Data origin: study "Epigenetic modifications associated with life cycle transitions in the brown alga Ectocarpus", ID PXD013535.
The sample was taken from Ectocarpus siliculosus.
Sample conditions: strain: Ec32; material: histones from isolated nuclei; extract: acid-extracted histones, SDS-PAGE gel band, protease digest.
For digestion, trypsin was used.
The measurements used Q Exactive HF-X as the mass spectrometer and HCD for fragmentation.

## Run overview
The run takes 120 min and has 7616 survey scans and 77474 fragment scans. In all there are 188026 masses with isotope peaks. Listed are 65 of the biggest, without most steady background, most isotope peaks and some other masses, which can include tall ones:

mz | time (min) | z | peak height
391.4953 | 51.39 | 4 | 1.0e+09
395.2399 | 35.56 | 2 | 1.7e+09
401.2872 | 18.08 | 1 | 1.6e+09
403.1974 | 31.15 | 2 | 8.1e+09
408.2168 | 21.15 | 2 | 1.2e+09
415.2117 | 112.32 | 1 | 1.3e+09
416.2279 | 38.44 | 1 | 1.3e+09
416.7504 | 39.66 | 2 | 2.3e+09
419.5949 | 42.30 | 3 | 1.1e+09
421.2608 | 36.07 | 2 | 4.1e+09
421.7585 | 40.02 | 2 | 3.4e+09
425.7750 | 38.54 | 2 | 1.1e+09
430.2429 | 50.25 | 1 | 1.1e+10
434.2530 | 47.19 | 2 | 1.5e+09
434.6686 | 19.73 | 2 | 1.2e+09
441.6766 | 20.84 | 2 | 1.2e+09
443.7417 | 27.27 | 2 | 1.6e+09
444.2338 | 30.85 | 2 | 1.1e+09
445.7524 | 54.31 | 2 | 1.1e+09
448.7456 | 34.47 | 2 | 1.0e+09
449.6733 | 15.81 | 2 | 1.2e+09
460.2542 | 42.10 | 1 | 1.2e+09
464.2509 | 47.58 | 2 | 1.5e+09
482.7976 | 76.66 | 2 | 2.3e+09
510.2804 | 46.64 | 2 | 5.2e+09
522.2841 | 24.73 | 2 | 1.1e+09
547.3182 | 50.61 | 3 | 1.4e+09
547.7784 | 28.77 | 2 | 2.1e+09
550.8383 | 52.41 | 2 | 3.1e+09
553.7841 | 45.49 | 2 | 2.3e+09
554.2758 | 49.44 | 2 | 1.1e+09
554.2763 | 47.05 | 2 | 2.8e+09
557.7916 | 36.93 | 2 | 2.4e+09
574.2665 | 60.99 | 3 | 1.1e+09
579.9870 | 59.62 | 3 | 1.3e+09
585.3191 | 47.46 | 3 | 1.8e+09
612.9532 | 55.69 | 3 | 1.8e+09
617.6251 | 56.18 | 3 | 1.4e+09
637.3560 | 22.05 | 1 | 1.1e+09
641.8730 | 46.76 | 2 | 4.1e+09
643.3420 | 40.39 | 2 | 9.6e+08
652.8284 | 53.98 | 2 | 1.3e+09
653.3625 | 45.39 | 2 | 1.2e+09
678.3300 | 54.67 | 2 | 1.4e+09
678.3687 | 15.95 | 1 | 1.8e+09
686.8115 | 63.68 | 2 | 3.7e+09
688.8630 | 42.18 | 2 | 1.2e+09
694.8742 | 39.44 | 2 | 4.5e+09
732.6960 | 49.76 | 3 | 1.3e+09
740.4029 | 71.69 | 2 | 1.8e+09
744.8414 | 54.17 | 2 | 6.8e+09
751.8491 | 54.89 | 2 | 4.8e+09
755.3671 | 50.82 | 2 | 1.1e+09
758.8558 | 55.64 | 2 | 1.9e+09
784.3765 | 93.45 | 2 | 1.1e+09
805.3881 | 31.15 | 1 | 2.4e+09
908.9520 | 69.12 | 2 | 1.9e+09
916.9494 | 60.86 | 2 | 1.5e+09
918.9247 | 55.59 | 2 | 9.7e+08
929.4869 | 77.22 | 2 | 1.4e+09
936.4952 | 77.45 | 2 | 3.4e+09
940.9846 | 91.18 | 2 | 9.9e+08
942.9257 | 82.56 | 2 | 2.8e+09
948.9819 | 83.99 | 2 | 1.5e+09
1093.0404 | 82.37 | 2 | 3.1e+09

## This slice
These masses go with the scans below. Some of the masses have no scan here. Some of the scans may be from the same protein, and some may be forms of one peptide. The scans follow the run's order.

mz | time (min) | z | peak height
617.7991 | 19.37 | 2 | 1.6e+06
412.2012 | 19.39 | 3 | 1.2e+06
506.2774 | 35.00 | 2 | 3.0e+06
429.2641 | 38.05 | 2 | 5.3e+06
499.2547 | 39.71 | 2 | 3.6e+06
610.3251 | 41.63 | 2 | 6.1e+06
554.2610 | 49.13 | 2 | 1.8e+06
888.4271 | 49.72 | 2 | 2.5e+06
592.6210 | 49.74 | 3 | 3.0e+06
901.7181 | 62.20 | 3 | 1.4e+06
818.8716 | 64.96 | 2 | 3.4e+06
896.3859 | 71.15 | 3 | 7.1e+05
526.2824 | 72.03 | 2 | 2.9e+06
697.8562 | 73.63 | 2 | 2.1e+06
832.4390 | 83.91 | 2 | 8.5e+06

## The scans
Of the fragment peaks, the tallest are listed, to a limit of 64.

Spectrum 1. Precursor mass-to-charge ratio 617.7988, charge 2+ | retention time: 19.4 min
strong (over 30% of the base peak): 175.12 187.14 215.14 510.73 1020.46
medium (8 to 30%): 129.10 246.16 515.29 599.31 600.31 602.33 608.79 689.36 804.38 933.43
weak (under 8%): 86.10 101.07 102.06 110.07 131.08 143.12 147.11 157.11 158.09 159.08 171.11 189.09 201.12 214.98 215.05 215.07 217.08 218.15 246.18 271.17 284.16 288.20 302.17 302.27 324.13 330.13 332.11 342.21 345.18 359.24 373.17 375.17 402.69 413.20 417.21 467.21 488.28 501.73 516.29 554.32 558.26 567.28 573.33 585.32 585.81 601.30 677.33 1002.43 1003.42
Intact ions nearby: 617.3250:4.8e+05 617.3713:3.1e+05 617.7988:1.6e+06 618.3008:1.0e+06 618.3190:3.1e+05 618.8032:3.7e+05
ID: TLSEDSSPKDR (99%)
Protein: Transmembrane emp24 protein transport domain containing 9 (Esi_0012_0036, D8LDF7)
Ion assignments: immonium L/I (86.10), immonium E (102.06), y1-H2O+ (157.11), y1-NH3+ (158.09), y1+ (175.12), a2+ (187.14), int. SE-CO (189.09), int. LS (201.12), b2+ (215.14), int. SE (217.08), b3-H2O+ (284.16), b3+ (302.17), int. SED (332.11), y6++ (345.18), y7++ (402.69), b4-H2O+ (413.20), y9-H2O++ (501.73), y9++ (510.73), y4+ (515.29), y10++ (567.28), y5+ (602.33), parent-H2O++ (608.79), y6+ (689.36), y7+ (804.38), y8+ (933.43), y9+ (1020.46)

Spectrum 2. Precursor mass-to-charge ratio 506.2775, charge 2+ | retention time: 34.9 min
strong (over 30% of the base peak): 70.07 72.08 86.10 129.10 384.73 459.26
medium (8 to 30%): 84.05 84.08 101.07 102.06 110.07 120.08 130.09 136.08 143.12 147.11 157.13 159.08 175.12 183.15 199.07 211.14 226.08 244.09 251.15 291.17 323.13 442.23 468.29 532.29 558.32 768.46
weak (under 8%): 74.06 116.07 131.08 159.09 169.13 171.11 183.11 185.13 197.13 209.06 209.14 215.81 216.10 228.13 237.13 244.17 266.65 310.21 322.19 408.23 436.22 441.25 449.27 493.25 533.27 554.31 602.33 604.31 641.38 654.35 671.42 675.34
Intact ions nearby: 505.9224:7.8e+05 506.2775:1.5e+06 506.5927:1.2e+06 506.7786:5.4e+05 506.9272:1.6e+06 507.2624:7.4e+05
ID: ENPLVPASGK (99%)
Protein: Transmembrane emp24 protein transport domain containing 9 (Esi_0012_0036, D8LDF7)
Ion assignments: immonium P (70.07), immonium V (72.08), immonium E-H2O (84.05), immonium K-NH3 (84.08), immonium L/I (86.10), a1+ (102.06), y1-H2O+ (129.10), y1-NH3+ (130.09), int. AS-CO (131.08), y1+ (147.11), int. AS (159.08), int. VP-CO (169.13), int. PL-CO (183.15), int. VP (197.13), int. PL (211.14), a2+ (216.10), b2-H2O+ (226.08), b2+ (244.09), y3+ (291.17), int. PLV (310.21), b3-H2O+ (323.13), y8++ (384.73), b4-H2O+ (436.22), y5-H2O+ (441.25), y5-NH3+ (442.23), y5+ (459.26), y6+ (558.32), y8+ (768.46)

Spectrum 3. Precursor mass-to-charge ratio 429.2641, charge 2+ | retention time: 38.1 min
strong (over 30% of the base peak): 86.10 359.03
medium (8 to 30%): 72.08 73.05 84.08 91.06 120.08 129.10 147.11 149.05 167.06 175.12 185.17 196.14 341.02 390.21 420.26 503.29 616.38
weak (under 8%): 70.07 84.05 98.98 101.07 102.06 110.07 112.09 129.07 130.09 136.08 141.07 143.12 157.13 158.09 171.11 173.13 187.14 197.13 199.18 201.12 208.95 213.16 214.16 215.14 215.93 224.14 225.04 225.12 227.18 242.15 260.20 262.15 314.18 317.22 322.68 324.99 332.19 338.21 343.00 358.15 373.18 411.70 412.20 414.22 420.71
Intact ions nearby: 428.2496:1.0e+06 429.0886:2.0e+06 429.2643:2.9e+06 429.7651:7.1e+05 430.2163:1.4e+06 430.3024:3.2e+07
ID: QLLLQSR (90%)
Protein: ATP-dependent proteinase, possible LON protease (Esi_0300_0009, D7FWB4)
Ion assignments: immonium Q-NH3 (84.05), immonium L/I (86.10), a1+ (101.07), immonium R-NH3 (112.09), y1-NH3+ (158.09), y1+ (175.12), a2+ (214.16), b2-H2O+ (224.14), b2-NH3+ (225.12), b2+ (242.15), y2+ (262.15), b3-NH3+ (338.21), y3-NH3+ (373.18), y3+ (390.21), parent-H2O++ (420.26), y4+ (503.29), y5+ (616.38)

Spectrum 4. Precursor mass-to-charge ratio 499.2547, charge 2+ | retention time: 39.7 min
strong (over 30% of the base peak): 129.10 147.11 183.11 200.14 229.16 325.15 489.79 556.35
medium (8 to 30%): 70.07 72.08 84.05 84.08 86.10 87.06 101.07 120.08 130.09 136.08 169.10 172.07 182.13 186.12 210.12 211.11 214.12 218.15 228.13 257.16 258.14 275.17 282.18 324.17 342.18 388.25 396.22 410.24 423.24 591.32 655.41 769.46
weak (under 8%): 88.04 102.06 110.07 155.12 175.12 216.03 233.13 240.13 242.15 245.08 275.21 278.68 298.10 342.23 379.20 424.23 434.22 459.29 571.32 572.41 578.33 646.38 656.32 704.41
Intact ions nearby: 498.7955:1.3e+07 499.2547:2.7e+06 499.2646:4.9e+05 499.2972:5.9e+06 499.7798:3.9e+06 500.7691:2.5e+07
ID: FGM[Oxidation]LVTDAK (99%)
Protein: ATP-dependent proteinase, possible LON protease (Esi_0300_0009, D7FWB4)
Ion assignments: immonium V (72.08), immonium K-NH3 (84.08), immonium L/I (86.10), immonium D (88.04), immonium F (120.08), y1-H2O+ (129.10), y1-NH3+ (130.09), y1+ (147.11), y2-H2O+ (200.14), y2+ (218.15), y5-H2O++ (258.14), y4+ (434.22), y6+ (646.38)
Apparently also in the isolation window: QVNVPALQK (2+, m/z 498.80): b2+ (228.13), y2+ (275.17), b3+ (342.18), y4+ (459.29), y5+ (556.35), y6+ (655.41), y7+ (769.46)

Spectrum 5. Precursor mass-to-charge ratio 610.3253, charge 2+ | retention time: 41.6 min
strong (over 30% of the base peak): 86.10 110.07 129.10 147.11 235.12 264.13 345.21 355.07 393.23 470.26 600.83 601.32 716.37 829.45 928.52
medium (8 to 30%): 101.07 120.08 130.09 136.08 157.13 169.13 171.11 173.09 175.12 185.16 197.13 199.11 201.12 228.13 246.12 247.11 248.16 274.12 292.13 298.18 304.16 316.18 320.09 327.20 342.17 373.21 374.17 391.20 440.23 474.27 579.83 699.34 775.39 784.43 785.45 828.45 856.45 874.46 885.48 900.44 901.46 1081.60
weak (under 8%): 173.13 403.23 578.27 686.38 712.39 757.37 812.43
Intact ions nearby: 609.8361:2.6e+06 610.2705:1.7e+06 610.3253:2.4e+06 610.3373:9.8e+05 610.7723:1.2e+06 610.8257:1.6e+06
ID: QYVLNQAVER (99%)
Protein: ATP-dependent proteinase, possible LON protease (Esi_0300_0009, D7FWB4)
Ion assignments: immonium L/I (86.10), a1+ (101.07), immonium Y (136.08), y1+ (175.12), a2+ (264.13), b2-H2O+ (274.12), b2+ (292.13), y2+ (304.16), int. VLN (327.20), b3-NH3+ (374.17), b3+ (391.20), y3+ (403.23), y4+ (474.27), parent-H2O++ (601.32), y6-NH3+ (699.34), y6+ (716.37), y7-NH3+ (812.43), y7+ (829.45), y8+ (928.52)
Apparently also in the isolation window: HPVTPWGVPTK (2+, m/z 609.84): y1+ (147.11), b2+ (235.12), y2+ (248.16), y3+ (345.21), b7+ (775.39), y7+ (784.43), b8+ (874.46), y8+ (885.48), y10+ (1081.60)

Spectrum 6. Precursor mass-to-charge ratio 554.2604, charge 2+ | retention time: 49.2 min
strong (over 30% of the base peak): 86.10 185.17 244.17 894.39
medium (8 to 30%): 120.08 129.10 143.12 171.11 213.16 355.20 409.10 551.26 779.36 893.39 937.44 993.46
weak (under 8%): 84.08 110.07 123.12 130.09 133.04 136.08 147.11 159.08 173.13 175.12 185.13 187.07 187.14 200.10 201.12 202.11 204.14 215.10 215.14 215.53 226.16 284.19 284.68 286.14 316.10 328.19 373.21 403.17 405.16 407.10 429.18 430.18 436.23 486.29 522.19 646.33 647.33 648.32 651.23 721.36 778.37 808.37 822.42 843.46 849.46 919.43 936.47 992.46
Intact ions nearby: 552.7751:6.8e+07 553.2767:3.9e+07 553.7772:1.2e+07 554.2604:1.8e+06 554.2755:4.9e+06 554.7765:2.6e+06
ID: no reliable match

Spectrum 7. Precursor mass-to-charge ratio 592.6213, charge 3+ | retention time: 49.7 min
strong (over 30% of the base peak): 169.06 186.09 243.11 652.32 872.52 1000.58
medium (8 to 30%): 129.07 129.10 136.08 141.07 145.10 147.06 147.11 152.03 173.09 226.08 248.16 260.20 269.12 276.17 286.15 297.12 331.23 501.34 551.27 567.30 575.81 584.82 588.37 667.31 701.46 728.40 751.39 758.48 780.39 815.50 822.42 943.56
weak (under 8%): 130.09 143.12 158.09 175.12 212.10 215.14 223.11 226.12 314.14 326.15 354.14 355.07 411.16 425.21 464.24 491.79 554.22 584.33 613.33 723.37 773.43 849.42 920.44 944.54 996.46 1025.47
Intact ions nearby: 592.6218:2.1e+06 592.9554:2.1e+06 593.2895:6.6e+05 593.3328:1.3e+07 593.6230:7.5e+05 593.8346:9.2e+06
ID: TAEDHLLC[Propionamide]AVTSSETK (90%)
Protein: Transmembrane emp24 protein transport domain containing 9 (Esi_0012_0036, D8LDF7)
Ion assignments: y1-H2O+ (129.10), y1-NH3+ (130.09), a2+ (145.10), y1+ (147.11), b2+ (173.09), y2+ (248.16), y4+ (464.24), y5+ (551.27), b5+ (554.22), y6+ (652.32), b6+ (667.31), y7+ (751.39), b7+ (780.39), y8+ (822.42), y9+ (996.46), b9+ (1025.47)

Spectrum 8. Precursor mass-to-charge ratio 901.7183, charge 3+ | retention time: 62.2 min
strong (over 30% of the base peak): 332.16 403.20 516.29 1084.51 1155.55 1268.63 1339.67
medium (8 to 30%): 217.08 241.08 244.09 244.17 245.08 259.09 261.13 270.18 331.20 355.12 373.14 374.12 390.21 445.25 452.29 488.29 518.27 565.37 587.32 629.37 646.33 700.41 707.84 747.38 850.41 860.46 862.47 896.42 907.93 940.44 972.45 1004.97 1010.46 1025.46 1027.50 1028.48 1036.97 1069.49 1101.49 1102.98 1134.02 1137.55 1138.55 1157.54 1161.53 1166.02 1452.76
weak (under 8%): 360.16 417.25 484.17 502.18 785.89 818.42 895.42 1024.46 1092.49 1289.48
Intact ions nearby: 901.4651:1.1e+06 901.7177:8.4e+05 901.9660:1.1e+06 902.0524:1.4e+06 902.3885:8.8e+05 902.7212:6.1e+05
ID: GADEEEEEDERPPEGM[Oxidation]YFFVSPK (99%)
Protein: Transmembrane emp24 protein transport domain containing 9 (Esi_0012_0036, D8LDF7)
Ion assignments: b3+ (244.09), y2+ (244.17), y3+ (331.20), b4-H2O+ (355.12), b4+ (373.14), int. DEE (374.12), b5-H2O+ (484.17), b5+ (502.18), y12++ (707.84), y13++ (785.89), y14-CH4SO++ (818.42), y14++ (850.41), y15++ (907.93), y16-CH4SO++ (940.44), y16++ (972.45), y17-CH4SO++ (1004.97), y17++ (1036.97), y18-CH4SO++ (1069.49), y18-H2O++ (1092.49), y18++ (1101.49), y19++ (1166.02), b11+ (1289.48)

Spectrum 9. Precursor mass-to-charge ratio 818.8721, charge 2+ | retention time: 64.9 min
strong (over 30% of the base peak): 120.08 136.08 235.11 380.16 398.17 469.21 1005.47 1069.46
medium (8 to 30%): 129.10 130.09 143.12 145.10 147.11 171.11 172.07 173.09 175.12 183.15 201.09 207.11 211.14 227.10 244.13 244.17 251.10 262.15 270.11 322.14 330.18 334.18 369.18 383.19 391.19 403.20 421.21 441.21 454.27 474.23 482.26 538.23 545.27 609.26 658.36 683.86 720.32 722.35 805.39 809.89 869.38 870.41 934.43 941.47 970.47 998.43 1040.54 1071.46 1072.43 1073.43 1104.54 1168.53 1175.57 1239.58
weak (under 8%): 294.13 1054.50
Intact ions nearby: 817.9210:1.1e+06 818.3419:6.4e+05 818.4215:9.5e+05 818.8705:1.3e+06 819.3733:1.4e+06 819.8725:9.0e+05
ID: FSYAVAEM[Oxidation]IAM[Oxidation]ESR (99%)
Protein: ATP-dependent proteinase, possible LON protease (Esi_0300_0009, D7FWB4)
Ion assignments: immonium F (120.08), immonium Y (136.08), int. AV-CO (143.12), int. AV (171.11), int. AE-CO (173.09), y1+ (175.12), int. AE (201.09), a2+ (207.11), b2+ (235.11), int. SY (251.10), y2+ (262.15), int. YAV (334.18), b3-H2O+ (380.16), y3+ (391.19), b3+ (398.17), int. SYAV (421.21), a4+ (441.21), b4+ (469.21), y4+ (538.23), y5-CH4SO+ (545.27), y5+ (609.26), y6-CH4SO+ (658.36), y6+ (722.35), y7-CH4SO+ (805.39), y7+ (869.38), y8-CH4SO+ (934.43), y8+ (998.43), y9-CH4SO+ (1005.47), y9+ (1069.46), y10-CH4SO+ (1104.54), y10+ (1168.53), y11-CH4SO+ (1175.57), y11+ (1239.58)

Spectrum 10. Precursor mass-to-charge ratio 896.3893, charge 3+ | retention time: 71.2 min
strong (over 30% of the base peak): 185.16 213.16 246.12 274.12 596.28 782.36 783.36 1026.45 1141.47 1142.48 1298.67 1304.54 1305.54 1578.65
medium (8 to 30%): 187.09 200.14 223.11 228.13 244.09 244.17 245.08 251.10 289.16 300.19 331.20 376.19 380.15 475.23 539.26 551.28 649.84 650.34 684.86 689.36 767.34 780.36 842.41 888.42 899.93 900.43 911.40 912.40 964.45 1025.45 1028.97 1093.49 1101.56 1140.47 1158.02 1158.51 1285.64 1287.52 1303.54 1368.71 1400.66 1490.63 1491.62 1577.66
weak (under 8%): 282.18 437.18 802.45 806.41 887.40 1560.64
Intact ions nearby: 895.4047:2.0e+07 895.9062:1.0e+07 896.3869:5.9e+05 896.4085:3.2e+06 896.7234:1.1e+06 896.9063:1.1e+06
Relative to scan 8, the neutral mass is about 15.99 Da lighter. Recurring here: scan 8's b3+, y2+ and y3+. Moved by the same mass, divided by the ion's charge: that scan's y14++ to 842.41, y15++ to 899.93, y16++ to 964.45, y17++ to 1028.97, y18++ to 1093.49.
ID: GADEEEEEDERPPEGMYFFVSPK (90%)
Protein: Transmembrane emp24 protein transport domain containing 9 (Esi_0012_0036, D8LDF7)
Ion assignments: b3+ (244.09), y2+ (244.17), y3+ (331.20), y14++ (842.41), y15++ (899.93), y15++ isotope (900.43), y16++ (964.45), y17++ (1028.97), y18++ (1093.49), y19++ (1158.02), y19++ isotope (1158.51)
Apparently also in the isolation window: LVSWYDNEWGYSNR (2+, m/z 894.90): b2+ (213.16), y2+ (289.16), b3+ (300.19), y3+ (376.19), y4+ (539.26), y5+ (596.28), y6+ (782.36), y7+ (911.40), y8+ (1025.45), y9+ (1140.47), y10+ (1303.54)

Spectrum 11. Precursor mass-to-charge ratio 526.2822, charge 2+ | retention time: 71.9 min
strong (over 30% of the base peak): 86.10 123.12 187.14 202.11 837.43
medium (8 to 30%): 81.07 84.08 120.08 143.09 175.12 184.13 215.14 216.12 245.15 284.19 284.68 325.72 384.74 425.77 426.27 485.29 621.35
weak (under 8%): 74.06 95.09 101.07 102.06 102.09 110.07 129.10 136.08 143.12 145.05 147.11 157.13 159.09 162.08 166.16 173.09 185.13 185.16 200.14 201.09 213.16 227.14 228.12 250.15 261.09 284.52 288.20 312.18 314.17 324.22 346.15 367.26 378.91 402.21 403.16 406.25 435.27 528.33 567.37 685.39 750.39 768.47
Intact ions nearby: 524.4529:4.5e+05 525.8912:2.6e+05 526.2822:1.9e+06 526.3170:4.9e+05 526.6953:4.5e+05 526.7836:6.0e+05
ID: TLSEWFLR (99%)
Protein: ATP-dependent proteinase, possible LON protease (Esi_0300_0009, D7FWB4)
Ion assignments: a1+ (74.06), immonium L/I (86.10), immonium E (102.06), immonium F (120.08), immonium W (159.09), y1+ (175.12), a2+ (187.14), b2+ (215.14), y2+ (288.20), int. SEW (403.16), y3+ (435.27), y4+ (621.35), y5+ (750.39), y6+ (837.43)

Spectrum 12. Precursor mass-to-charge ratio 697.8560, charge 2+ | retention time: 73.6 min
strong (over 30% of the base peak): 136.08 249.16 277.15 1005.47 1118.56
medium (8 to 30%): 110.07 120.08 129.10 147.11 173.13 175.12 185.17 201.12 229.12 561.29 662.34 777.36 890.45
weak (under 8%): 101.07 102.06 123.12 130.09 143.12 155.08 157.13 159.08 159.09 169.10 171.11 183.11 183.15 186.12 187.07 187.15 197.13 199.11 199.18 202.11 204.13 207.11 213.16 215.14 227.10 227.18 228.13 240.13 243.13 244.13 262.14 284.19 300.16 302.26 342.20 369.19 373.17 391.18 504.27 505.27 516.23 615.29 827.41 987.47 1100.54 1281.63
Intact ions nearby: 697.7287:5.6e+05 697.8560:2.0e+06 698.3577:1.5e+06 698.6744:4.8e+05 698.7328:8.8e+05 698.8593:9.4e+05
ID: LYLDLDTGLEDK (99%)
Protein: Transmembrane emp24 protein transport domain containing 9 (Esi_0012_0036, D8LDF7)
Ion assignments: immonium E (102.06), y1-H2O+ (129.10), y1-NH3+ (130.09), immonium Y (136.08), int. GL-CO (143.12), y1+ (147.11), int. TG (159.08), int. GL (171.11), int. LD-CO (201.12), int. LE-CO (215.14), int. LD (229.12), int. LE (243.13), y2-H2O+ (244.13), a2+ (249.16), y2+ (262.14), b2+ (277.15), int. GLE (300.16), int. LDL (342.20), y3-H2O+ (373.17), y3+ (391.18), y4+ (504.27), b4+ (505.27), y5+ (561.29), y6+ (662.34), y7+ (777.36), y8+ (890.45), y9-H2O+ (987.47), y9+ (1005.47), y10-H2O+ (1100.54), y10+ (1118.56), y11+ (1281.63)

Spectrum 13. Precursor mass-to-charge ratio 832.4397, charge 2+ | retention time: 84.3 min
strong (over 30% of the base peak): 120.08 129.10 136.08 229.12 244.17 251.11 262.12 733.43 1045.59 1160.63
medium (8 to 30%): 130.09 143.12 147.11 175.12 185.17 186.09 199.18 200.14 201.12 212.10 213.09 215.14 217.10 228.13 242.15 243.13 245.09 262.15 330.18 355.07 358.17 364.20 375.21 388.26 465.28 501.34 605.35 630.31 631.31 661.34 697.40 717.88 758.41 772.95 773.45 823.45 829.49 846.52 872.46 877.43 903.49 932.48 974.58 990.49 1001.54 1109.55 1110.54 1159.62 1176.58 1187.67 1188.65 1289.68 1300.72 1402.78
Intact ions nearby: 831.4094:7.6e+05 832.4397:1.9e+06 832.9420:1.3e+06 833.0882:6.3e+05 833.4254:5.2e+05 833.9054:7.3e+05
ID: FNLEDAQITMIQLK (99%)
Protein: Transmembrane emp24 protein transport domain containing 9 (Esi_0012_0036, D8LDF7)
Ion assignments: immonium F (120.08), y1-H2O+ (129.10), y1-NH3+ (130.09), y1+ (147.11), b2-NH3+ (245.09), b2+ (262.12), b3+ (375.21), y3+ (388.26), y4+ (501.34), y6+ (733.43), parent-H2O++ (823.45), y7-NH3+ (829.49), y7+ (846.52), y8+ (974.58), y9+ (1045.59), y10+ (1160.63), y11+ (1289.68), y12+ (1402.78)

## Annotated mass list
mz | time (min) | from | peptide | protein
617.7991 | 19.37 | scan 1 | TLSEDSSPKDR | Transmembrane emp24 protein transport domain containing 9 (D8LDF7)
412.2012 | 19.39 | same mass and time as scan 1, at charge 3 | TLSEDSSPKDR | Transmembrane emp24 protein transport domain containing 9 (D8LDF7)
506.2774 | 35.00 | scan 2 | ENPLVPASGK | Transmembrane emp24 protein transport domain containing 9 (D8LDF7)
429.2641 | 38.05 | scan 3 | QLLLQSR | ATP-dependent proteinase, possible LON protease (D7FWB4)
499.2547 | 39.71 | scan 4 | FGM[Oxidation]LVTDAK | ATP-dependent proteinase, possible LON protease (D7FWB4)
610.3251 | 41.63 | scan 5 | QYVLNQAVER | ATP-dependent proteinase, possible LON protease (D7FWB4)
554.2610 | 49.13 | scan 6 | not assigned | -
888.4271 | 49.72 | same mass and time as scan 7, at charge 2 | TAEDHLLC[Propionamide]AVTSSETK | Transmembrane emp24 protein transport domain containing 9 (D8LDF7)
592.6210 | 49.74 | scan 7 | TAEDHLLC[Propionamide]AVTSSETK | Transmembrane emp24 protein transport domain containing 9 (D8LDF7)
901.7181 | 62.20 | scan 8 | GADEEEEEDERPPEGM[Oxidation]YFFVSPK | Transmembrane emp24 protein transport domain containing 9 (D8LDF7)
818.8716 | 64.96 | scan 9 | FSYAVAEM[Oxidation]IAM[Oxidation]ESR | ATP-dependent proteinase, possible LON protease (D7FWB4)
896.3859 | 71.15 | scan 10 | GADEEEEEDERPPEGMYFFVSPK | Transmembrane emp24 protein transport domain containing 9 (D8LDF7)
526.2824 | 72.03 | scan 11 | TLSEWFLR | ATP-dependent proteinase, possible LON protease (D7FWB4)
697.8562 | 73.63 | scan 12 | LYLDLDTGLEDK | Transmembrane emp24 protein transport domain containing 9 (D8LDF7)
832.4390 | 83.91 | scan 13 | FNLEDAQITMIQLK | Transmembrane emp24 protein transport domain containing 9 (D8LDF7)

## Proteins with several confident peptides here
- Scans 1, 2, 7, 8, 10, 12 and 13: 6 peptides of Transmembrane emp24 protein transport domain containing 9 (Esi_0012_0036, D8LDF7). These scans cover residues 65-74, 90-112, 149-159, 183-198, 206-217 and 226-239 of its 305 residues.
- Scans 3, 4, 5, 9 and 11: 5 peptides of ATP-dependent proteinase, possible LON protease (Esi_0300_0009, D7FWB4). These scans cover residues 47-55, 79-88, 162-169, 202-215 and 218-224 of its 255 residues.